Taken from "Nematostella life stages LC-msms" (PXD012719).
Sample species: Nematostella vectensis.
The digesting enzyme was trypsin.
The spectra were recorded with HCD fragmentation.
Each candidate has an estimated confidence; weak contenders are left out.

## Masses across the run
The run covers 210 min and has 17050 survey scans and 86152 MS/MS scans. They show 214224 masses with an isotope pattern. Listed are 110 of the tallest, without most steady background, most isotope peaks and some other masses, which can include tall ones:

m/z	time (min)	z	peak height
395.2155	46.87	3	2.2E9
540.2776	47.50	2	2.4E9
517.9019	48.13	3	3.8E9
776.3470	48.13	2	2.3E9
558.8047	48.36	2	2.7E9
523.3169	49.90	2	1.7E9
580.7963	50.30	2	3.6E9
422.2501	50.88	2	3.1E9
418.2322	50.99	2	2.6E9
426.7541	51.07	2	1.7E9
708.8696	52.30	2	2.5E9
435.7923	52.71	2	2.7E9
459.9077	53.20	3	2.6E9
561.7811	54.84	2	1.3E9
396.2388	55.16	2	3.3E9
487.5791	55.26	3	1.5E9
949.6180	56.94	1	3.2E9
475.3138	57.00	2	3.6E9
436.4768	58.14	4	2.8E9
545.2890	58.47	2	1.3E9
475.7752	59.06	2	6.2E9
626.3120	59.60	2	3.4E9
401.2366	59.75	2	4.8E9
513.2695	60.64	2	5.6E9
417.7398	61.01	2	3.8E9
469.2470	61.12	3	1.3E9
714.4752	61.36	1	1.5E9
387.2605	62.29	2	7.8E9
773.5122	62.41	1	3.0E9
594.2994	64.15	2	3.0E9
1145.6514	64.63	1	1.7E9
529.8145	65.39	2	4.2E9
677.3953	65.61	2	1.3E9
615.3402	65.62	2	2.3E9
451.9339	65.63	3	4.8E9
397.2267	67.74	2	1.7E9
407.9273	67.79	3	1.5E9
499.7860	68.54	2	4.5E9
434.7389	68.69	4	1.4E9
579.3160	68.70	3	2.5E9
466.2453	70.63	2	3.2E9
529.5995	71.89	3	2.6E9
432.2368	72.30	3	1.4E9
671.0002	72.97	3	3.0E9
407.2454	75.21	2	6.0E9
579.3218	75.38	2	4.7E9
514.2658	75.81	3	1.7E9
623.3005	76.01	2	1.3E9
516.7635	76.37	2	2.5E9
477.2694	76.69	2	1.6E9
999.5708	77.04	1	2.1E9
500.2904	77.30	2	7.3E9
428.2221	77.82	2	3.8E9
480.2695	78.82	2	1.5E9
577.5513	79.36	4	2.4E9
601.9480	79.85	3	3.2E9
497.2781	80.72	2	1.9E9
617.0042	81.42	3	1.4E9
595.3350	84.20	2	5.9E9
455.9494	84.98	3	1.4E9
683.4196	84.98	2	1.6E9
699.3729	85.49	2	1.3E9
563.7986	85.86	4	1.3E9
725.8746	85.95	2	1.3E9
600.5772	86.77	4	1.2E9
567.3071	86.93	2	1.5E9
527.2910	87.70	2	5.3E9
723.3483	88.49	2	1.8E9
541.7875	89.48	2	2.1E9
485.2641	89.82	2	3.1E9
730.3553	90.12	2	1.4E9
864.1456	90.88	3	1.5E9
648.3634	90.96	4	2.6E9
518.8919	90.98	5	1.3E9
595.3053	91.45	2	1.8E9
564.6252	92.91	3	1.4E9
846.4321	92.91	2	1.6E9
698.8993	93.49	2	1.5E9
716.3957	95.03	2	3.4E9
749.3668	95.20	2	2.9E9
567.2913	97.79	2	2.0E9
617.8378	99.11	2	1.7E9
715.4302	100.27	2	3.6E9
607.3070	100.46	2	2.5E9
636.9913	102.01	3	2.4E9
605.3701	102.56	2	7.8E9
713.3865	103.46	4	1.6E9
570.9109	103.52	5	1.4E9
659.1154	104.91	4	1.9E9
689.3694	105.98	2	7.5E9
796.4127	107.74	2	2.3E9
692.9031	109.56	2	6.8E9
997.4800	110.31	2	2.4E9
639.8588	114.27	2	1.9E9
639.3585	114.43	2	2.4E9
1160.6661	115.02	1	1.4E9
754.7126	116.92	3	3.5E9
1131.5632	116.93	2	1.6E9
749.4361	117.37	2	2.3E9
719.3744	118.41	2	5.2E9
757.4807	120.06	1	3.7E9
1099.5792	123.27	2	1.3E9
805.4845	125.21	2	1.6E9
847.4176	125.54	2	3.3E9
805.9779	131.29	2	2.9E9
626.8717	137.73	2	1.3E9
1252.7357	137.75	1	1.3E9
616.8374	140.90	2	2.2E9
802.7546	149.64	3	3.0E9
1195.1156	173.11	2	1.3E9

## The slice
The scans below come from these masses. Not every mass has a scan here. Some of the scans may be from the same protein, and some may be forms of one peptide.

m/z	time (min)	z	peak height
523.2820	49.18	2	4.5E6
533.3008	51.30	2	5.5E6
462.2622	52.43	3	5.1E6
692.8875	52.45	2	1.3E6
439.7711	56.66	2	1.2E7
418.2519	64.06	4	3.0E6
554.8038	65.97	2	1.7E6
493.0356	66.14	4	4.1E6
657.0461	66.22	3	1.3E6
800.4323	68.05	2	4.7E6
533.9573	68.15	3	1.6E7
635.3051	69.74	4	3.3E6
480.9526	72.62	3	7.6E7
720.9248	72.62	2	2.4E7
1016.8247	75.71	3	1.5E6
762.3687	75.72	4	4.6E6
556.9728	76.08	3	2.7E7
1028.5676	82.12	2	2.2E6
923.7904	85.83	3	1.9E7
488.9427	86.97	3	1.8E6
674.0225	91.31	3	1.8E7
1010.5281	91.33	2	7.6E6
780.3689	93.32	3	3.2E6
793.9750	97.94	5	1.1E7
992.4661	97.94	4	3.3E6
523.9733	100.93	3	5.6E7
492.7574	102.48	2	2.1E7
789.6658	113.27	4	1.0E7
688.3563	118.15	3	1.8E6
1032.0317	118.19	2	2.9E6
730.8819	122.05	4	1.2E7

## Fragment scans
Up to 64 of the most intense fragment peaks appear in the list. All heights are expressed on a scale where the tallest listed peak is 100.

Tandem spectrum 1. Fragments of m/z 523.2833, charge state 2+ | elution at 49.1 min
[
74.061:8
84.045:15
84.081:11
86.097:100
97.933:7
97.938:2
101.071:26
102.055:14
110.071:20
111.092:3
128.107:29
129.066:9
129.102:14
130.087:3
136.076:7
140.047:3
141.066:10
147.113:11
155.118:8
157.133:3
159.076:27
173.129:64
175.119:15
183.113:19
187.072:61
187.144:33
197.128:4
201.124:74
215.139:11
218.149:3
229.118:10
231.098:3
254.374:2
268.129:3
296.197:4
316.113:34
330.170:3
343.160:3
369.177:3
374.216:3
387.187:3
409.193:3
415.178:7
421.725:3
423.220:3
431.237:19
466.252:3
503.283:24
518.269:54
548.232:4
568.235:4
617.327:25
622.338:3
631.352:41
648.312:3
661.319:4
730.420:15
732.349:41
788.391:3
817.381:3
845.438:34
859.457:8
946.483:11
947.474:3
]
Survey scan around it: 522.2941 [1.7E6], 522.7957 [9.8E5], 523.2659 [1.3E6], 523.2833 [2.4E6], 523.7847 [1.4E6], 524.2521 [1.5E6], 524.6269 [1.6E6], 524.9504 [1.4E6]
Interpreted peaks: 147.113: y1+, 218.149: y2+, 503.283: y5+, 617.327: y6+, 732.349: y7+, 845.438: y8+, 423.220: y8++, 946.483: y9+, 201.124: b2+, 129.102: y1-H2O+, 130.087: y1-NH3+, 183.113: b2-H2O+, 296.197: b3-H2O+, 173.129: a2+, 187.144: TI-CO internal, 197.128: TI-H2O internal, 215.139: TI internal, 229.118: ID internal, 343.160: IDN internal, 74.061: imm. T, 84.081: imm. K-NH3, 86.097: imm. L/I
Peptide call: VTIDNPSTAK (prob. 0.90)

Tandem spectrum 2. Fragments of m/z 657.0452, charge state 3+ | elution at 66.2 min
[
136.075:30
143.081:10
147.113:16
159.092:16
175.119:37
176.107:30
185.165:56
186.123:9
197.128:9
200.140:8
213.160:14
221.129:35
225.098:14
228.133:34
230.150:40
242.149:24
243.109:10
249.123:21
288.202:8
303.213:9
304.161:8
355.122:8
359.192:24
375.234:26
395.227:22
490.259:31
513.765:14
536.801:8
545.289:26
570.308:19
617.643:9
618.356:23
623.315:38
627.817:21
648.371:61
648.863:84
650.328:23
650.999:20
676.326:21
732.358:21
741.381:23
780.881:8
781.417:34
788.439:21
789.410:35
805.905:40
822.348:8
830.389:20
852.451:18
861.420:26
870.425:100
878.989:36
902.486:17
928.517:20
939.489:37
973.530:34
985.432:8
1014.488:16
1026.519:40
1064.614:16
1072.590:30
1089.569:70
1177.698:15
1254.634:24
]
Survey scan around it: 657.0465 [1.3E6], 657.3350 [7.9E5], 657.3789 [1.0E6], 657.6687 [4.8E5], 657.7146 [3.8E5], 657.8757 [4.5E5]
Interpreted peaks: 147.113: y1+, 395.227: y3+, 1064.614: y9+, 1177.698: y10+, 878.989: y15++, 928.517: y16++, 213.160: b2+, 185.165: a2+
Peptide call: IVNSQHLIVTNNKLTFK (prob. 0.90)

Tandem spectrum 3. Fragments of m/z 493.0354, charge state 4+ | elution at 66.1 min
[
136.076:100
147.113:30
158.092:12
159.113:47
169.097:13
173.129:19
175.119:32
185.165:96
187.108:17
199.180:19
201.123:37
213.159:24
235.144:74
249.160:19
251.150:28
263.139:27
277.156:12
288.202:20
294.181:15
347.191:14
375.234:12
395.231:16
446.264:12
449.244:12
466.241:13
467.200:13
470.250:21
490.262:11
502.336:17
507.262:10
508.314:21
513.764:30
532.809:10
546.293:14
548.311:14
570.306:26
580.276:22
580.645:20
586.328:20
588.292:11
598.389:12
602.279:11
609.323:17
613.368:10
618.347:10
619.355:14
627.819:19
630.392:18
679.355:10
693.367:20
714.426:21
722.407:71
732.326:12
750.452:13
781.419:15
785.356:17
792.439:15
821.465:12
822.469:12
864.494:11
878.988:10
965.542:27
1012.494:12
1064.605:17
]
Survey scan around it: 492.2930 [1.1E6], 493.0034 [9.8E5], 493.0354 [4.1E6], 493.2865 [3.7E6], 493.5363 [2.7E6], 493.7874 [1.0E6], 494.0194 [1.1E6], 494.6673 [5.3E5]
Same neutral mass as scan 2, at another charge and at about the same time. Shared peaks include scan 2's b2+, y1+, y3+, y9+ and y15++.
Interpreted peaks: 147.113: y1+, 294.181: y2+, 395.231: y3+, 508.314: y4+, 750.452: y6+, 864.494: y7+, 965.542: y8+, 1064.605: y9+, 532.809: y9++, 714.426: y12++, 548.311: y14+++, 878.988: y15++, 586.328: y15+++, 619.355: y16+++, 213.159: b2+, 679.355: b6+, 792.439: b7+, 277.156: y2-NH3+, 722.407: b13-H2O++, 185.165: a2+, 466.241: SQHL internal, 467.200: NSQH internal
Peptide call: IVNSQHLIVTNNKLTFK (prob. 0.99)

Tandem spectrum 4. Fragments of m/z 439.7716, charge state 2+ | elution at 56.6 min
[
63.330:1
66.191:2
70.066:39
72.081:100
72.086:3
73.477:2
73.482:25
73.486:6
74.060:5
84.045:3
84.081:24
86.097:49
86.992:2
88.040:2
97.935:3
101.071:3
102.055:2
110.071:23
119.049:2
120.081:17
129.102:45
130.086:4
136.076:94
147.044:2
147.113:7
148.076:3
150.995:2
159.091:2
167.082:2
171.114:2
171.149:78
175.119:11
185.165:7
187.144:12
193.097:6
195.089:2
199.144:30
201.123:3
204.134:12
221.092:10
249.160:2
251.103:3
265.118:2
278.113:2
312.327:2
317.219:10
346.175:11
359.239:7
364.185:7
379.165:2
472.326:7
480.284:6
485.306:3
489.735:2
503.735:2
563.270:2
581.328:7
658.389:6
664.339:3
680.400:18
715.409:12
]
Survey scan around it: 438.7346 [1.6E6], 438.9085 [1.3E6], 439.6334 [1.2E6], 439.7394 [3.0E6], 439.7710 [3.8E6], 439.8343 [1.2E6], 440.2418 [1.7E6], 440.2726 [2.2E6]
Interpreted peaks: 147.113: y1+, 204.134: y2+, 317.219: y3+, 480.284: y4+, 581.328: y5+, 680.400: y6+, 199.144: b2+, 129.102: y1-H2O+, 130.086: y1-NH3+, 171.149: a2+, 171.114: IG internal, 201.123: VT internal, 265.118: TY internal, 346.175: VTY-H2O internal, 364.185: VTY internal, 72.081: imm. V, 74.060: imm. T, 84.081: imm. K-NH3, 86.097: imm. L/I, 136.076: imm. Y
Peptide call: VVVTYIGK (prob. 0.99)

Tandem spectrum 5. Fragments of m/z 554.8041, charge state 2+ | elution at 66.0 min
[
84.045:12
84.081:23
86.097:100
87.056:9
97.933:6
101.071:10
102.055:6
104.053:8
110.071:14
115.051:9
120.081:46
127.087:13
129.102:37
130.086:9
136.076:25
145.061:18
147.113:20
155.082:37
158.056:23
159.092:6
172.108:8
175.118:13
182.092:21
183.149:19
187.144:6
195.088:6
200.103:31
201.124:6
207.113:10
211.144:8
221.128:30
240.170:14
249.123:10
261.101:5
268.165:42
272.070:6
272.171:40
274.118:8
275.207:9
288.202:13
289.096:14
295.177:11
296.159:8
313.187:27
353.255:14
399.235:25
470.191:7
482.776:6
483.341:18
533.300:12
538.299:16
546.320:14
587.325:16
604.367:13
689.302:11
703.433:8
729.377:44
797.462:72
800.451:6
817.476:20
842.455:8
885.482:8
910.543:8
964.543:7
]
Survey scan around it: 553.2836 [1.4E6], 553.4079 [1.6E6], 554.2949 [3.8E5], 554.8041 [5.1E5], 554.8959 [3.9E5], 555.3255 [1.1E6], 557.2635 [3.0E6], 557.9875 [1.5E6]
Interpreted peaks: 147.113: y1+, 275.207: y2+, 604.367: y5+, 703.433: y6+, 817.476: y7+, 964.543: y8+, 482.776: y8++, 145.061: b1+, 129.102: y1-H2O+, 130.086: y1-NH3+, 800.451: y7-NH3+, 274.118: b2-H2O+, 84.081: imm. K-NH3, 86.097: imm. L/I, 87.056: imm. N, 120.081: imm. F
Peptide call: [Carbamyl]-TFNVDTIKK (prob. 0.75)

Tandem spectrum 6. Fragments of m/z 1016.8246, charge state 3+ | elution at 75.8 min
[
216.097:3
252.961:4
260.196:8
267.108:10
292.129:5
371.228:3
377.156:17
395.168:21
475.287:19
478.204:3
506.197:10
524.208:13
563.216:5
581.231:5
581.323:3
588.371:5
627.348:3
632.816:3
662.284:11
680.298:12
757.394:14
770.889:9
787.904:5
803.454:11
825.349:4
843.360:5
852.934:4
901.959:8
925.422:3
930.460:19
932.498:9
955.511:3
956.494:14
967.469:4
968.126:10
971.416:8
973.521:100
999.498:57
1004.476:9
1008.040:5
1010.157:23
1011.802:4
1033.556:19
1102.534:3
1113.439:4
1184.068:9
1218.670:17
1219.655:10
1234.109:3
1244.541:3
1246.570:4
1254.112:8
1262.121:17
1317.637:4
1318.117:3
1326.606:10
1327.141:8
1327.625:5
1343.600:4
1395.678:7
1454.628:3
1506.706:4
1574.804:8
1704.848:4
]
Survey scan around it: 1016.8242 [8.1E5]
Interpreted peaks: 260.196: y2+, 475.287: y4+, 588.371: y5+, 803.454: y7+, 932.498: y8+, 1033.556: y9+, 581.323: y10++, 1218.670: y11+, 1574.804: y14+, 787.904: y14++, 901.959: y16++, 1102.534: y19++, 1184.068: y20++, 1262.121: y22++, 395.168: b3+, 524.208: b4+, 581.231: b5+, 680.298: b6+, 843.360: b7+, 971.416: b8+, 1244.541: b10+, 1343.600: b11+, 371.228: y3-NH3+, 1317.637: y23-H2O++, 1318.117: y23-NH3++, 377.156: b3-H2O+, 506.197: b4-H2O+, 563.216: b5-H2O+, 662.284: b6-H2O+, 825.349: b7-H2O+, 1113.439: b9-H2O+, 1454.628: b12-H2O+, 1010.157: precursor-H2O+++, 216.097: SQ internal, 267.108: HE internal, 292.129: YQ internal
Peptide call: EQHEGVYQC[Carbamidomethyl]IVENNQGKTESQLSQLK selected as M+2 (prob. 0.99)

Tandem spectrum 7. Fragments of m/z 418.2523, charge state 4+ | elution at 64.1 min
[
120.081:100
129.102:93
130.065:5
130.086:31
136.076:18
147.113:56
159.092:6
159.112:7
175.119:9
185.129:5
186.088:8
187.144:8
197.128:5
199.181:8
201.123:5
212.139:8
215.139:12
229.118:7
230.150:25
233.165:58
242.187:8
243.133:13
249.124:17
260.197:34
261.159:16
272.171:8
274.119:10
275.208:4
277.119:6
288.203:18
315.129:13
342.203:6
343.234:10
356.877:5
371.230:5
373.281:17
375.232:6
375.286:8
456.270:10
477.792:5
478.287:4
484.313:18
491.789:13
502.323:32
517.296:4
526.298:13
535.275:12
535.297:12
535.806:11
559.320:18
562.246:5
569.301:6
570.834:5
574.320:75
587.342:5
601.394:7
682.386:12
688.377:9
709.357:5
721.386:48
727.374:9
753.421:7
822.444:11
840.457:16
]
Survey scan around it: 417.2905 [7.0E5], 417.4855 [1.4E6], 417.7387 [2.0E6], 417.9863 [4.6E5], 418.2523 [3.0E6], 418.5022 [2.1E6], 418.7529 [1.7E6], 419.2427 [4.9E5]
Interpreted peaks: 147.113: y1+, 260.197: y2+, 373.281: y3+, 187.144: y3++, 502.323: y4+, 601.394: y5+, 230.150: b2+, 343.234: b3+, 456.270: b8++, 491.789: b9++, 129.102: y1-H2O+, 130.086: y1-NH3+, 242.187: y2-H2O+, 484.313: y4-H2O+, 371.230: y7-H2O++, 212.139: b2-H2O+, 526.298: b10-H2O++, 342.203: VEL internal
Peptide call: TKITVRPDASVELIK (prob. 0.99)

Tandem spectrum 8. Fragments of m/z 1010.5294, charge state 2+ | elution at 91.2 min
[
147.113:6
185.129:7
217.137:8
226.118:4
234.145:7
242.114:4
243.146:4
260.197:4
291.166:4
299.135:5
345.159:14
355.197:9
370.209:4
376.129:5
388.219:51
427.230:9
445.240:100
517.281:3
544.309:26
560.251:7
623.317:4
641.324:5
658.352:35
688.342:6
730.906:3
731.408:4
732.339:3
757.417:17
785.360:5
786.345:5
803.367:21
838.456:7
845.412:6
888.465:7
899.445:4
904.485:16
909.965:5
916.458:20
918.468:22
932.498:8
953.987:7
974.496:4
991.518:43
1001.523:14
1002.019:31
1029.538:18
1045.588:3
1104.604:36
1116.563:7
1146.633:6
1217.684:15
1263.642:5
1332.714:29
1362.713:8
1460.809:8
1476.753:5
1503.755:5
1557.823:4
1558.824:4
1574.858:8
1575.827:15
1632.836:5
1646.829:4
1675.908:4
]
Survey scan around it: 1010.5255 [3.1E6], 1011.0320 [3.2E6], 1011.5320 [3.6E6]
Interpreted peaks: 147.113: y1+, 234.145: y2+, 291.166: y3+, 388.219: y4+, 445.240: y5+, 544.309: y6+, 658.352: y7+, 757.417: y8+, 904.485: y9+, 991.518: y10+, 1104.604: y11+, 1217.684: y12+, 1332.714: y13+, 1460.809: y14+, 730.906: y14++, 1574.858: y15+, 1675.908: y16+, 838.456: y16++, 918.468: y17++, 953.987: y18++, 185.129: b2+, 345.159: b3+, 560.251: b5+, 688.342: b6+, 803.367: b7+, 916.458: b8+, 1029.538: b9+, 1116.563: b10+, 1263.642: b11+, 1362.713: b12+, 1476.753: b13+, 1575.827: b14+, 1632.836: b15+, 370.209: y4-H2O+, 427.230: y5-H2O+, 641.324: y7-NH3+, 974.496: y10-NH3+, 909.965: y17-NH3++, 785.360: b7-H2O+, 786.345: b7-NH3+, 623.317: b11-H2O++, 1557.823: b14-H2O+, 888.465: a8+, 1001.523: precursor-H2O++, 1002.019: precursor-NH3++, 242.114: PGS internal, 243.146: NK internal, 299.135: GPGS internal, 376.129: C[Carbamidomethyl]TN internal, 731.408: y14++ iso1, 1558.824: b14-H2O+ iso1
Peptide call: LAC[Carbamidomethyl]TNKDILSFVNVGPGSK (prob. 0.99)

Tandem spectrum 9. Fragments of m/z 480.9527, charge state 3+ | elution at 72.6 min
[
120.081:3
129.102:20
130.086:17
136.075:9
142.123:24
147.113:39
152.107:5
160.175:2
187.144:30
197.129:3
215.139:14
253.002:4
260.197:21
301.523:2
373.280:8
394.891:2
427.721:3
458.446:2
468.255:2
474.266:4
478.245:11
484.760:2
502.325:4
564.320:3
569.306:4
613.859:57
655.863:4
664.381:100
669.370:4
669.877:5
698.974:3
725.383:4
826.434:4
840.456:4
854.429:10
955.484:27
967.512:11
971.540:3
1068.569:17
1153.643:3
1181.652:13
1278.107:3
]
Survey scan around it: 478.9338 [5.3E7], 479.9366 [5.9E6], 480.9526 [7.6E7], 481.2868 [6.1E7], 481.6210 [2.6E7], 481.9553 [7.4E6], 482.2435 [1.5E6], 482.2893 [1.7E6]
Compared with scan 7, the neutral mass is about 229.14 Da lighter. The peaks in common include scan 7's y1+, y2+, y3+, y3++ and y4+.
Interpreted peaks: 147.113: y1+, 260.197: y2+, 373.280: y3+, 187.144: y3++, 502.325: y4+, 971.540: y9+, 564.320: y10++, 613.859: y11++, 664.381: y12++, 215.139: b2+, 840.456: b8+, 1068.569: b10+, 1181.652: b11+, 129.102: y1-H2O+, 130.086: y1-NH3+, 655.863: y12-NH3++, 197.129: b2-H2O+, 468.255: VRPD internal
Peptide call: ITVRPDASVELIK (prob. 0.99)

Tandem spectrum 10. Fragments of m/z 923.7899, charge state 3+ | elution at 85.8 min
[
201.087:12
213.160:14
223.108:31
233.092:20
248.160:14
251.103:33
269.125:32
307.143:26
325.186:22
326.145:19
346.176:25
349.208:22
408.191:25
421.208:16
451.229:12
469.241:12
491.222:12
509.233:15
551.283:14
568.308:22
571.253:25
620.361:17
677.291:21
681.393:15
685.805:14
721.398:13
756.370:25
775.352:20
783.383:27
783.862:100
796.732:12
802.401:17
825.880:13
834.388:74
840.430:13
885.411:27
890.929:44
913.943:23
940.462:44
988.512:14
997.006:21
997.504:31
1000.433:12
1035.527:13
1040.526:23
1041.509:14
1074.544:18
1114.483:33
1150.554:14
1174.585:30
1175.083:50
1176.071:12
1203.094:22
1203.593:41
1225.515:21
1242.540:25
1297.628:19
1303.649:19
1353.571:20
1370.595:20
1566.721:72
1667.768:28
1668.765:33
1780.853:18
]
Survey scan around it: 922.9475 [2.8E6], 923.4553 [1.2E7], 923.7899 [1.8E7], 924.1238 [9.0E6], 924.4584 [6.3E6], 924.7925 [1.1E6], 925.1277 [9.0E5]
Interpreted peaks: 307.143: y2+, 408.191: y3+, 571.253: y4+, 756.370: y6+, 885.411: y7+, 1000.433: y8+, 1114.483: y9+, 1242.540: y10+, 1370.595: y11+, 685.805: y11++, 1566.721: y13+, 783.862: y13++, 1667.768: y14+, 834.388: y14++, 1780.853: y15+, 890.929: y15++, 940.462: y16++, 997.006: y17++, 1040.526: y18++, 1174.585: y21++, 1203.094: y22++, 802.401: y22+++, 251.103: b2+, 421.208: b4+, 988.512: b10+, 1225.515: y10-NH3+, 1353.571: y11-NH3+, 677.291: y11-NH3++, 775.352: y13-NH3++, 825.880: y14-NH3++, 233.092: b2-H2O+, 346.176: b3-H2O+, 223.108: a2+, 213.160: LV internal, 269.125: PGN internal, 325.186: PVQ internal, 326.145: GPGN internal, 469.241: PGNSL internal, 568.308: PGNSLV internal, 997.504: y17++ iso1, 1175.083: y21++ iso1, 1203.593: y22++ iso1, 1668.765: y14+ iso1
Peptide call: YSLGPGNSLVITPVQQNDEGKYTC[Carbamidomethyl]K selected as M+1 (prob. 0.95)

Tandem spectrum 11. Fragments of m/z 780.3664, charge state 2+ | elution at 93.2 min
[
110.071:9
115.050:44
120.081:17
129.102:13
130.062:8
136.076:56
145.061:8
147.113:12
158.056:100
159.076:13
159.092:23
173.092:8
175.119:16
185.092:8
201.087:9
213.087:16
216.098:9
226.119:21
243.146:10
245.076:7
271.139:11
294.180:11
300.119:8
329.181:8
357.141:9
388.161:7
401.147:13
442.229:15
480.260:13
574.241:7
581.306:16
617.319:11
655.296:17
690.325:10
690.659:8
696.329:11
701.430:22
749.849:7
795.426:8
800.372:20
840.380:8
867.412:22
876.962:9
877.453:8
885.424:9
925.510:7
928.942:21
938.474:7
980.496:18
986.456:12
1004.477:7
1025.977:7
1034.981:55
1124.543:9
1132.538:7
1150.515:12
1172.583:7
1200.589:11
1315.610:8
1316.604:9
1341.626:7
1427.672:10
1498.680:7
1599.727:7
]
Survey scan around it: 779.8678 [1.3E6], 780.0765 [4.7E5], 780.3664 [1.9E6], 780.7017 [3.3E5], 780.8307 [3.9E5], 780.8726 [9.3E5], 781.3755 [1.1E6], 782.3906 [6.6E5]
Interpreted peaks: 147.113: y1+, 294.180: y2+, 480.260: y3+, 617.319: y4+, 867.412: y6+, 980.496: y7+, 1200.589: y9+, 1315.610: y10+, 145.061: b2+, 129.102: y1-H2O+, 226.119: b3-H2O+, 388.161: SYH internal, 574.241: SYHW internal, 110.071: imm. H, 120.081: imm. F, 136.076: imm. Y, 159.092: imm. W, 1316.604: y10+ iso1
Peptide call: GSVDGYISYHWFK selected as M+1 (prob. 0.99)

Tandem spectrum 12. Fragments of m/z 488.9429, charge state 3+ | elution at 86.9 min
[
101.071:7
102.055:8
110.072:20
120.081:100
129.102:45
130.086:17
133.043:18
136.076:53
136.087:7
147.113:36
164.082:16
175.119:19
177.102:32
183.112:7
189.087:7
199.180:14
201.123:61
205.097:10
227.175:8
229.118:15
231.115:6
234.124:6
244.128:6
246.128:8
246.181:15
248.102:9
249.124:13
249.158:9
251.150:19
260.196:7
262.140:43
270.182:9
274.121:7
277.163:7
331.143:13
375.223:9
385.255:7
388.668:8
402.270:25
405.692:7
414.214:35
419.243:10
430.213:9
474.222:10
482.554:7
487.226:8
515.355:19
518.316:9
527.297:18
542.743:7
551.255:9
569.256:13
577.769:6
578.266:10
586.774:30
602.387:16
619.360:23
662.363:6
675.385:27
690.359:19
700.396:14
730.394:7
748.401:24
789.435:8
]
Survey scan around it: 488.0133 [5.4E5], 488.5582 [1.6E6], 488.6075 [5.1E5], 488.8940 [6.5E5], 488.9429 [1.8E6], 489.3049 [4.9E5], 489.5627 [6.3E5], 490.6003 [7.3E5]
Interpreted peaks: 147.113: y1+, 246.181: y2+, 402.270: y4+, 515.355: y5+, 675.385: y6+, 251.150: b2+, 414.214: b3+, 527.297: b4+, 690.359: b5+, 789.435: b6+, 129.102: y1-H2O+, 130.086: y1-NH3+, 662.363: a5+, 270.182: LGV internal, 331.143: C[Carbamidomethyl]LG internal, 430.213: VC[Carbamidomethyl]LG internal, 110.072: imm. H, 133.043: imm. C(cam), 136.076: imm. Y
Peptide call: LHYIYVC[Carbamidomethyl]LGVVK selected as M+1 (prob. 0.99)

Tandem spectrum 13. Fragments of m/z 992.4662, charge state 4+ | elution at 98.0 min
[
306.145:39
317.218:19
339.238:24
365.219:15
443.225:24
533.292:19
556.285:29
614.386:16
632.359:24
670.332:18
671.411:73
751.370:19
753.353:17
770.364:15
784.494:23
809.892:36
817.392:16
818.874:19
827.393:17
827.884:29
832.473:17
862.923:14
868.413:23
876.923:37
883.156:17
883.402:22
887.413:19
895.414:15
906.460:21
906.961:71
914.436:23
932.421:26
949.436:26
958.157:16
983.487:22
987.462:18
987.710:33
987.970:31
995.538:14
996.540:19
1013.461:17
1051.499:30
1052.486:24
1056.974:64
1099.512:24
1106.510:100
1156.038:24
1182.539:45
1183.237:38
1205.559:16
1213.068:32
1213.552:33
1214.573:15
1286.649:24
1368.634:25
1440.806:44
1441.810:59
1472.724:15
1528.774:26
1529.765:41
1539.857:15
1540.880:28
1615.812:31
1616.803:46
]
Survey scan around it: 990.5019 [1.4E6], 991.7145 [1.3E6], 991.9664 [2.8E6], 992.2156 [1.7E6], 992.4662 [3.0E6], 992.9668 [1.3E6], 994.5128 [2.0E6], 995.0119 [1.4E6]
Interpreted peaks: 365.219: y3+, 751.370: y7+, 914.436: y8+, 1051.499: y9+, 1182.539: y10+, 1368.634: y12+, 753.353: y13++, 809.892: y14++, 1013.461: y17++, 1056.974: y18++, 1106.510: y19++, 1156.038: y20++, 1213.068: y21++, 306.145: b3+, 556.285: b5+, 670.332: b6+, 817.392: b7+, 932.421: b8+, 770.364: b13++, 827.393: b14++, 876.923: b15++, 1205.559: b10-H2O+, 818.874: b14-NH3++, 868.413: b15-NH3++, 987.462: precursor-NH3++++, 443.225: TQNV internal, 987.710: precursor-NH3++++ iso1
Peptide call: TGFIHNFDKYSTQNVVSEYDLHSVMHYSNNAFAK selected as M+3 (prob. 0.99)

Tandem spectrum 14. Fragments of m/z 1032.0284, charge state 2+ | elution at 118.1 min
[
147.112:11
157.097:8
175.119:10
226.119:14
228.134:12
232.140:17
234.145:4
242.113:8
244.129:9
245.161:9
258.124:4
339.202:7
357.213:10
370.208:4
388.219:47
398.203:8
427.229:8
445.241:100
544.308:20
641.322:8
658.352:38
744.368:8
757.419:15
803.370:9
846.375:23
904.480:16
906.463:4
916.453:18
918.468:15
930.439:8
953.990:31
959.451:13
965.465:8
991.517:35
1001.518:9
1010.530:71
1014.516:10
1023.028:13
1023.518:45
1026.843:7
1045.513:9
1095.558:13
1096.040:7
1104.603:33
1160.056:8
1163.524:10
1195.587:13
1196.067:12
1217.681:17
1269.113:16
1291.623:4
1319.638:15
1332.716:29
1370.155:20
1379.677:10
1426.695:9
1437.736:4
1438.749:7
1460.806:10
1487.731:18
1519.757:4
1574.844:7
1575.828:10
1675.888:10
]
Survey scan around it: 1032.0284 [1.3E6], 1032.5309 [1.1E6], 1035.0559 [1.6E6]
Compared with scan 8, the neutral mass is about 43.00 Da heavier. Shared peaks include that scan's y11+, y12+, y13+, y14+, y15+, y16+, y17++ and y18++. Shifted by that mass: that scan's b2+ to 228.134, b7+ to 846.375, b8+ to 959.451, b13+ to 1519.757.
Interpreted peaks: 147.112: y1+, 234.145: y2+, 388.219: y4+, 445.241: y5+, 544.308: y6+, 658.352: y7+, 757.419: y8+, 904.480: y9+, 991.517: y10+, 1104.603: y11+, 1217.681: y12+, 1332.716: y13+, 1460.806: y14+, 1574.844: y15+, 1675.888: y16+, 918.468: y17++, 953.990: y18++, 157.097: b1+, 228.134: b2+, 846.375: b7+, 959.451: b8+, 1519.757: b13+, 370.208: y4-H2O+, 427.229: y5-H2O+, 641.322: y7-NH3+, 906.463: b17-H2O++, 1023.028: precursor-H2O++, 1023.518: precursor-NH3++, 242.113: PGS internal, 244.129: KD internal, 357.213: KDI internal
Peptide call: [Carbamyl]-LAC[Carbamidomethyl]TNKDILSFVNVGPGSK (prob. 0.85)

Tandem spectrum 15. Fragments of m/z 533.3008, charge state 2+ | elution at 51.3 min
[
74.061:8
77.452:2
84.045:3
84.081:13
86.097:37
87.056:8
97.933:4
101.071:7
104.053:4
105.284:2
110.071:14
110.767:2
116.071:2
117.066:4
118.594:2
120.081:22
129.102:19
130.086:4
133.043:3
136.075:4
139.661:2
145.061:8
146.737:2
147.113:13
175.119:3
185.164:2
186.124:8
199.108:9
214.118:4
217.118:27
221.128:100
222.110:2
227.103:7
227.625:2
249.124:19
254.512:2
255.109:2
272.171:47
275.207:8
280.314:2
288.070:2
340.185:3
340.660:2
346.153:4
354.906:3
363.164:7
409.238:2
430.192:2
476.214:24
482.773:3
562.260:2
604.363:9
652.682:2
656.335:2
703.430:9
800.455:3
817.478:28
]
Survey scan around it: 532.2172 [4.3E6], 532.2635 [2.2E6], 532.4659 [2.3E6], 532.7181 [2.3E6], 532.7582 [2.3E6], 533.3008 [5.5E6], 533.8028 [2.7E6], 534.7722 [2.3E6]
Interpreted peaks: 147.113: y1+, 275.207: y2+, 604.363: y5+, 703.430: y6+, 817.478: y7+, 409.238: y7++, 482.773: y8++, 249.124: b2+, 363.164: b3+, 129.102: y1-H2O+, 130.086: y1-NH3+, 800.455: y7-NH3+, 74.061: a1+, 221.128: a2+, 186.124: NV-CO internal, 214.118: NV internal, 430.192: NVDT internal, 476.214: FNVD internal, 84.081: imm. K-NH3, 86.097: imm. L/I, 87.056: imm. N, 120.081: imm. F
Peptide call: TFNVDTIKK (prob. 0.99)

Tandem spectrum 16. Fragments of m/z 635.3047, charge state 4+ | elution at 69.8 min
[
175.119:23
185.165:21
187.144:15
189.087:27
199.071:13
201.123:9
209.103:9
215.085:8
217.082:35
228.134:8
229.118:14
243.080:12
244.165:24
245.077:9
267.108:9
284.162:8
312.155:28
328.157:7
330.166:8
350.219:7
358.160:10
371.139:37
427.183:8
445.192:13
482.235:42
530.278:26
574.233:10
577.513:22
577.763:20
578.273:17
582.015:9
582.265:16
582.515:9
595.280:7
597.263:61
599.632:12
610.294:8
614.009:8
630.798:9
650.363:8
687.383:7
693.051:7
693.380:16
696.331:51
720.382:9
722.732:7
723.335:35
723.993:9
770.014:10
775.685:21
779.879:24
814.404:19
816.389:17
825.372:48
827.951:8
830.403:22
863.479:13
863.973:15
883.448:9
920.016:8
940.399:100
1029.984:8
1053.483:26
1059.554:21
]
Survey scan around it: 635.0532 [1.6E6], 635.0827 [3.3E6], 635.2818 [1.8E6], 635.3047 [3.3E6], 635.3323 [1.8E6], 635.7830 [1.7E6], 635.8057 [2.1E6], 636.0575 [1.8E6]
Interpreted peaks: 175.119: y1+, 723.335: y11++, 779.879: y12++, 830.403: y13++, 599.632: y14+++, 1029.984: y16++, 775.685: y18+++, 582.015: y18++++, 350.219: b3+, 610.294: b5+, 185.165: a2+, 630.798: precursor-NH3++++, 582.265: y18++++ iso1, 582.515: y18++++ iso2
Peptide call: VLHEMMHTLGFLHEQC[Carbamidomethyl]RQDR selected as M+1 (prob. 0.90)

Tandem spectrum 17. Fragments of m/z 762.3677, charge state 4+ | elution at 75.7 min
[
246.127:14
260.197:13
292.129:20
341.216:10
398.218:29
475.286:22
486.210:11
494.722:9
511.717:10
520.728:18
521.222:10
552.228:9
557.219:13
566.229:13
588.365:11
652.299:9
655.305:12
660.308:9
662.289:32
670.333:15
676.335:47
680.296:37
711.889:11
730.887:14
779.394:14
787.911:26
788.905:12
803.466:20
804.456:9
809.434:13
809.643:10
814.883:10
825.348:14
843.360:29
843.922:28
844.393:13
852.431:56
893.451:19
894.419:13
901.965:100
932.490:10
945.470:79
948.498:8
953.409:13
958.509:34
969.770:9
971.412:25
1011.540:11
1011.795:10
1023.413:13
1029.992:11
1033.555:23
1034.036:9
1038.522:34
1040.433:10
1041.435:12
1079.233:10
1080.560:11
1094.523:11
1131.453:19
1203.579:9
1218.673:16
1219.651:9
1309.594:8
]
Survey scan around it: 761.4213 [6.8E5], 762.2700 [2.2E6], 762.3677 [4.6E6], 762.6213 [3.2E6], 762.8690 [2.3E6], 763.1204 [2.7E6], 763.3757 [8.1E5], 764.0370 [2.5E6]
Interpreted peaks: 260.197: y2+, 475.286: y4+, 588.365: y5+, 803.466: y7+, 932.490: y8+, 1033.555: y9+, 1218.673: y11+, 730.887: y13++, 787.911: y14++, 852.431: y15++, 901.965: y16++, 958.509: y17++, 1038.522: y18++, 680.296: b6+, 843.360: b7+, 971.412: b8+, 486.210: b8++, 1131.453: b9+, 566.229: b9++, 779.394: y14-NH3++, 843.922: y15-NH3++, 893.451: y16-NH3++, 662.289: b6-H2O+, 825.348: b7-H2O+, 953.409: b8-H2O+, 557.219: b9-H2O++, 292.129: YQ internal
Peptide call: EQHEGVYQC[Carbamidomethyl]IVENNQGKTESQLSQLK (prob. 0.99)

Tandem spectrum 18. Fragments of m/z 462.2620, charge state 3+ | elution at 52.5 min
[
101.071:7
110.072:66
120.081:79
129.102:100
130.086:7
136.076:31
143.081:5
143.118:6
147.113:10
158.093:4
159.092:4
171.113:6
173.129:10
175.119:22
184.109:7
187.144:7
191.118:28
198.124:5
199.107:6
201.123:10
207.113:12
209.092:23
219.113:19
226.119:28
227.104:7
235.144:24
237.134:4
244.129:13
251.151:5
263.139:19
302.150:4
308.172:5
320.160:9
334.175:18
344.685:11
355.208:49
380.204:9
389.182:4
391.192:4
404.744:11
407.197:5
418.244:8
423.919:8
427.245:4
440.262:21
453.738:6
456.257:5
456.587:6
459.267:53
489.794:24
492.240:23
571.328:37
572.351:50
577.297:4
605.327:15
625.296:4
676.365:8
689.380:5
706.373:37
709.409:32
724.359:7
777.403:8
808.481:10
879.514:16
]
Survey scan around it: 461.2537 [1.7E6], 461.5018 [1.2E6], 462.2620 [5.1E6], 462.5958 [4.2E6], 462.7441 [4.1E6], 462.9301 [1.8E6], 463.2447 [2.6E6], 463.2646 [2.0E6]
Interpreted peaks: 175.119: y1+, 459.267: y4+, 572.351: y5+, 709.409: y6+, 355.208: y6++, 808.481: y7+, 404.744: y7++, 879.514: y8+, 440.262: y8++, 489.794: y9++, 571.328: y10++, 423.919: y11+++, 244.129: b2+, 407.197: b3+, 577.297: b5+, 676.365: b6+, 158.093: y1-NH3+, 226.119: b2-H2O+, 227.104: b2-NH3+, 389.182: b3-H2O+, 456.257: precursor-H2O+++, 456.587: precursor-NH3+++, 143.118: VA-CO internal, 171.113: VA internal, 235.144: YV-CO internal, 237.134: VH internal, 251.151: HL internal, 263.139: YV internal, 308.172: AVH internal, 334.175: YVA internal, 101.071: imm. Q, 110.072: imm. H, 136.076: imm. Y
Peptide call: DKYVAVHLGQVR (prob. 0.99)

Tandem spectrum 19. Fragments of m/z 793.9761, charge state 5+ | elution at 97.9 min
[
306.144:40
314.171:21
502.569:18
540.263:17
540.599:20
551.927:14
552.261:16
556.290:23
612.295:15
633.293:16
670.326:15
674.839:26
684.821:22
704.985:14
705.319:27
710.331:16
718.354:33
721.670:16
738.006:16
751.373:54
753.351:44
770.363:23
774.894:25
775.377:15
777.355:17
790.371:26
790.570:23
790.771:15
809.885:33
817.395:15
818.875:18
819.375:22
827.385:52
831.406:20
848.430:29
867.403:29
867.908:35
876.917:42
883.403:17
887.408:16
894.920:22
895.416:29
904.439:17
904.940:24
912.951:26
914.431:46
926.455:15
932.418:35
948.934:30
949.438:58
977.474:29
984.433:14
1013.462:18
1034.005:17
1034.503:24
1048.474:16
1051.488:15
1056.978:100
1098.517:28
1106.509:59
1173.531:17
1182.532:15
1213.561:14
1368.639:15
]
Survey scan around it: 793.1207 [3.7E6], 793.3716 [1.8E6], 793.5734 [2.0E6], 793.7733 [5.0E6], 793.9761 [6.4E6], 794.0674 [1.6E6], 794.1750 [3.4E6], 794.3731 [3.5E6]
Interpreted peaks: 751.373: y7+, 914.431: y8+, 1051.488: y9+, 1182.532: y10+, 1368.639: y12+, 684.821: y12++, 753.351: y13++, 502.569: y13+++, 809.885: y14++, 540.263: y14+++, 867.403: y15++, 948.934: y16++, 1013.462: y17++, 1056.978: y18++, 704.985: y18+++, 1106.509: y19++, 738.006: y19+++, 306.144: b3+, 556.290: b5+, 670.326: b6+, 817.395: b7+, 932.418: b8+, 612.295: b10++, 770.363: b13++, 827.385: b14++, 551.927: b14+++, 876.917: b15++, 926.455: b16++, 1034.503: b18++, 1173.531: b20++, 1048.474: y18-NH3++, 818.875: b14-NH3++, 867.908: b15-H2O++, 540.599: y14+++ iso1, 552.261: b14+++ iso1, 705.319: y18+++ iso1, 819.375: b14-NH3++ iso1, 949.438: y16++ iso1
Peptide call: TGFIHNFDKYSTQNVVSEYDLHSVMHYSNNAFAK selected as M+2 (prob. 0.99)

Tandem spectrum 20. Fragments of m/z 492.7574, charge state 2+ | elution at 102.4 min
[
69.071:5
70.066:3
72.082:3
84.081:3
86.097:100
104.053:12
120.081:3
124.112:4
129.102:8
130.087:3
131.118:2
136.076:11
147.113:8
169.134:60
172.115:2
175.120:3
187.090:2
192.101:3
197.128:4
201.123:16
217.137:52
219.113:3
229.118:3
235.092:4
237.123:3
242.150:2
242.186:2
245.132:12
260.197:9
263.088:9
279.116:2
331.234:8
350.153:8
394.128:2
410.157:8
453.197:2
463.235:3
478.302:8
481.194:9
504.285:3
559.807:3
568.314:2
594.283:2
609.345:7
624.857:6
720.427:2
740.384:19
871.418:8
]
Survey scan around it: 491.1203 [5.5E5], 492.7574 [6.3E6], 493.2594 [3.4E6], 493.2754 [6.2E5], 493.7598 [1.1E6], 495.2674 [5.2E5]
Interpreted peaks: 147.113: y1+, 260.197: y2+, 331.234: y3+, 478.302: y4+, 609.345: y5+, 740.384: y6+, 871.418: y7+, 245.132: b2+, 129.102: y1-H2O+, 130.087: y1-NH3+, 242.186: y2-H2O+, 217.137: a2+, 219.113: FA internal, 235.092: MM-CO internal, 263.088: MM internal, 279.116: MF internal, 350.153: MFA internal, 394.128: MMM internal, 410.157: MMF internal, 463.235: MFAL internal, 481.194: MMFA internal, 84.081: imm. K-NH3, 86.097: imm. L/I, 104.053: imm. M, 120.081: imm. F
Peptide call: IMMMFALK (prob. 0.99)

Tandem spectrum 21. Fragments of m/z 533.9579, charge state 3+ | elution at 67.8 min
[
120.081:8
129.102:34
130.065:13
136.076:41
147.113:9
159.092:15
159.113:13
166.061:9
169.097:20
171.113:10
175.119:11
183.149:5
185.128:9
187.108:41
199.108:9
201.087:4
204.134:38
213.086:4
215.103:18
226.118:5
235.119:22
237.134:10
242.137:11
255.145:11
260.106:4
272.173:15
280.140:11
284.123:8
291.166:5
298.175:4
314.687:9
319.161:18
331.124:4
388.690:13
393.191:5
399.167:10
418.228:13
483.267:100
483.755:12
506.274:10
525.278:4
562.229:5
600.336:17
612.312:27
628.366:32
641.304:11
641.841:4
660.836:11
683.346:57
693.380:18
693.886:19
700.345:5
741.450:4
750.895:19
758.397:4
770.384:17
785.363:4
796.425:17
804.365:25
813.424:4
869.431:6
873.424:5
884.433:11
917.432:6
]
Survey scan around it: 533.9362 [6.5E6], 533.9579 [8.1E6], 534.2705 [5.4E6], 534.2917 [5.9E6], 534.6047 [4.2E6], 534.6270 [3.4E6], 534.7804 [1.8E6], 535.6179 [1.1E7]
Interpreted peaks: 147.113: y1+, 204.134: y2+, 319.161: y3+, 418.228: y4+, 628.366: y6+, 314.687: y6++, 741.450: y7+, 600.336: y11++, 693.380: y13++, 750.895: y14++, 215.103: b2+, 129.102: y1-H2O+, 284.123: b3-H2O+, 187.108: a2+, 331.124: TND internal, 693.886: y13++ iso1
Peptide call: VDSVTNDKLPIVDGK (prob. 0.99)

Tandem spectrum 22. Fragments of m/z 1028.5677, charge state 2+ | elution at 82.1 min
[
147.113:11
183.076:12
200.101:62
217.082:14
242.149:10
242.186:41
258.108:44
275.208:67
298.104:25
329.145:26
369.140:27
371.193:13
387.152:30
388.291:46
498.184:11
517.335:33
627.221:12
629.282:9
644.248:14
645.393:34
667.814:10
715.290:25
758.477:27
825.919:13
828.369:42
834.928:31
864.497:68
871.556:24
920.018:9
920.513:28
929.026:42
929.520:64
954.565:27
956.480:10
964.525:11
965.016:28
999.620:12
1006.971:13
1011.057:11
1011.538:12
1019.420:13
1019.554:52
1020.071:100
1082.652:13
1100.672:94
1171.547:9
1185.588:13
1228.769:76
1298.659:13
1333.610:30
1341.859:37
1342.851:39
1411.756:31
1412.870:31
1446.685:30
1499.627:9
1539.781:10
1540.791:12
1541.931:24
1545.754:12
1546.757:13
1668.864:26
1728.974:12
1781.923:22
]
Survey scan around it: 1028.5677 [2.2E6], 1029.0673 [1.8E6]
Interpreted peaks: 147.113: y1+, 275.208: y2+, 388.291: y3+, 517.335: y4+, 645.393: y5+, 758.477: y6+, 871.556: y7+, 999.620: y8+, 1100.672: y9+, 1228.769: y10+, 1341.859: y11+, 1412.870: y12+, 1541.931: y13+, 864.497: y15++, 929.026: y16++, 200.101: b2+, 329.145: b3+, 644.248: b6+, 715.290: b7+, 828.369: b8+, 956.480: b9+, 1185.588: b11+, 1298.659: b12+, 1411.756: b13+, 1539.781: b14+, 1668.864: b15+, 834.928: b15++, 1781.923: b16+, 1082.652: y9-H2O+, 920.018: y16-H2O++, 920.513: y16-NH3++, 183.076: b2-NH3+, 369.140: b4-NH3+, 498.184: b5-NH3+, 627.221: b6-NH3+, 825.919: b15-H2O++, 1019.554: precursor-H2O++, 1020.071: precursor-NH3++, 242.149: QL internal, 242.186: LK internal, 258.108: QE internal, 371.193: LQE internal, 387.152: GEEA internal, 929.520: y16++ iso1, 1342.851: y11+ iso1, 1540.791: b14+ iso1
Peptide call: AQEGEEALKTQLLQELKK (prob. 0.99)

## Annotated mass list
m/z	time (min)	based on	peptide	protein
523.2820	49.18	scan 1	VTIDNPSTAK	Neuroglian (A7RT95)
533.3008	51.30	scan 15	TFNVDTIKK	CLIC N-terminal domain-containing protein (A7S5C0)
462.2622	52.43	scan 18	DKYVAVHLGQVR	Metalloendopeptidase (A7RH19)
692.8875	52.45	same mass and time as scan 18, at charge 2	DKYVAVHLGQVR	Metalloendopeptidase (A7RH19)
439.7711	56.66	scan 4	VVVTYIGK	Neuroglian (A7RT95)
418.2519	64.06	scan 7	TKITVRPDASVELIK	Neuroglian (A7RT95)
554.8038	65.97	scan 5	[Carbamyl]-TFNVDTIKK (uncertain)	CLIC N-terminal domain-containing protein (A7S5C0), if the peptide is right
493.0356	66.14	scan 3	IVNSQHLIVTNNKLTFK	Neuroglian (A7RT95)
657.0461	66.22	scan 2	IVNSQHLIVTNNKLTFK	Neuroglian (A7RT95)
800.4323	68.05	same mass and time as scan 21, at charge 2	VDSVTNDKLPIVDGK	Neuroglian (A7RT95)
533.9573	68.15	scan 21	VDSVTNDKLPIVDGK	Neuroglian (A7RT95)
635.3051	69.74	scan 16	VLHEMMHTLGFLHEQC[Carbamidomethyl]RQDR selected as M+1	Metalloendopeptidase (A7RH19)
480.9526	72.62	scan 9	ITVRPDASVELIK	Neuroglian (A7RT95)
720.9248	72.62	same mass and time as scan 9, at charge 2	ITVRPDASVELIK	Neuroglian (A7RT95)
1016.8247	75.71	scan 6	EQHEGVYQC[Carbamidomethyl]IVENNQGKTESQLSQLK selected as M+2	Neuroglian (A7RT95)
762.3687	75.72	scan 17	EQHEGVYQC[Carbamidomethyl]IVENNQGKTESQLSQLK	Neuroglian (A7RT95)
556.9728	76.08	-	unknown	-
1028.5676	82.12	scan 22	AQEGEEALKTQLLQELKK	CLIC N-terminal domain-containing protein (A7S5C0)
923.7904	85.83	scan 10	YSLGPGNSLVITPVQQNDEGKYTC[Carbamidomethyl]K selected as M+1	Neuroglian (A7RT95)
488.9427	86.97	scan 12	LHYIYVC[Carbamidomethyl]LGVVK selected as M+1	CLIC N-terminal domain-containing protein (A7S5C0)
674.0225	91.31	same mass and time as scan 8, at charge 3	LAC[Carbamidomethyl]TNKDILSFVNVGPGSK	CLIC N-terminal domain-containing protein (A7S5C0)
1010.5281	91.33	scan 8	LAC[Carbamidomethyl]TNKDILSFVNVGPGSK	CLIC N-terminal domain-containing protein (A7S5C0)
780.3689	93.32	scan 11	GSVDGYISYHWFK selected as M+1	Neuroglian (A7RT95)
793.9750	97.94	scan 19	TGFIHNFDKYSTQNVVSEYDLHSVMHYSNNAFAK selected as M+2	Metalloendopeptidase (A7RH19)
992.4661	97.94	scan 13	TGFIHNFDKYSTQNVVSEYDLHSVMHYSNNAFAK selected as M+3	Metalloendopeptidase (A7RH19)
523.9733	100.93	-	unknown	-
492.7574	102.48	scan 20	IMMMFALK	CLIC N-terminal domain-containing protein (A7S5C0)
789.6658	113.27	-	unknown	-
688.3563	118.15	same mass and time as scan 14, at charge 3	[Carbamyl]-LAC[Carbamidomethyl]TNKDILSFVNVGPGSK	CLIC N-terminal domain-containing protein (A7S5C0)
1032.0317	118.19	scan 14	[Carbamyl]-LAC[Carbamidomethyl]TNKDILSFVNVGPGSK	CLIC N-terminal domain-containing protein (A7S5C0)
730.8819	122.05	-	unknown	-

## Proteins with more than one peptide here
- Scans 1, 2, 3, 4, 6, 7, 9, 10, 11, 17 and 21: 9 peptides of Neuroglian (NEMVEDRAFT_v1g240518, A7RT95). These scans cover residues 177-184, 347-361, 383-408, 454-470, 550-574, 594-608, 846-855 and 924-936 of its 1349 residues.
- Scans 8, 12, 14, 15, 20 and 22: 5 peptides of CLIC N-terminal domain-containing protein (NEMVEDRAFT_v1g242968, A7S5C0). These scans cover residues 32-39, 45-53, 100-118, 131-148 and 185-196 of its 253 residues. Scan 5 may belong here too.
- Scans 13, 16, 18 and 19: 3 peptides of Metalloendopeptidase (NEMVEDRAFT_v1g81511, A7RH19). These scans cover residues 67-132 of its 169 residues.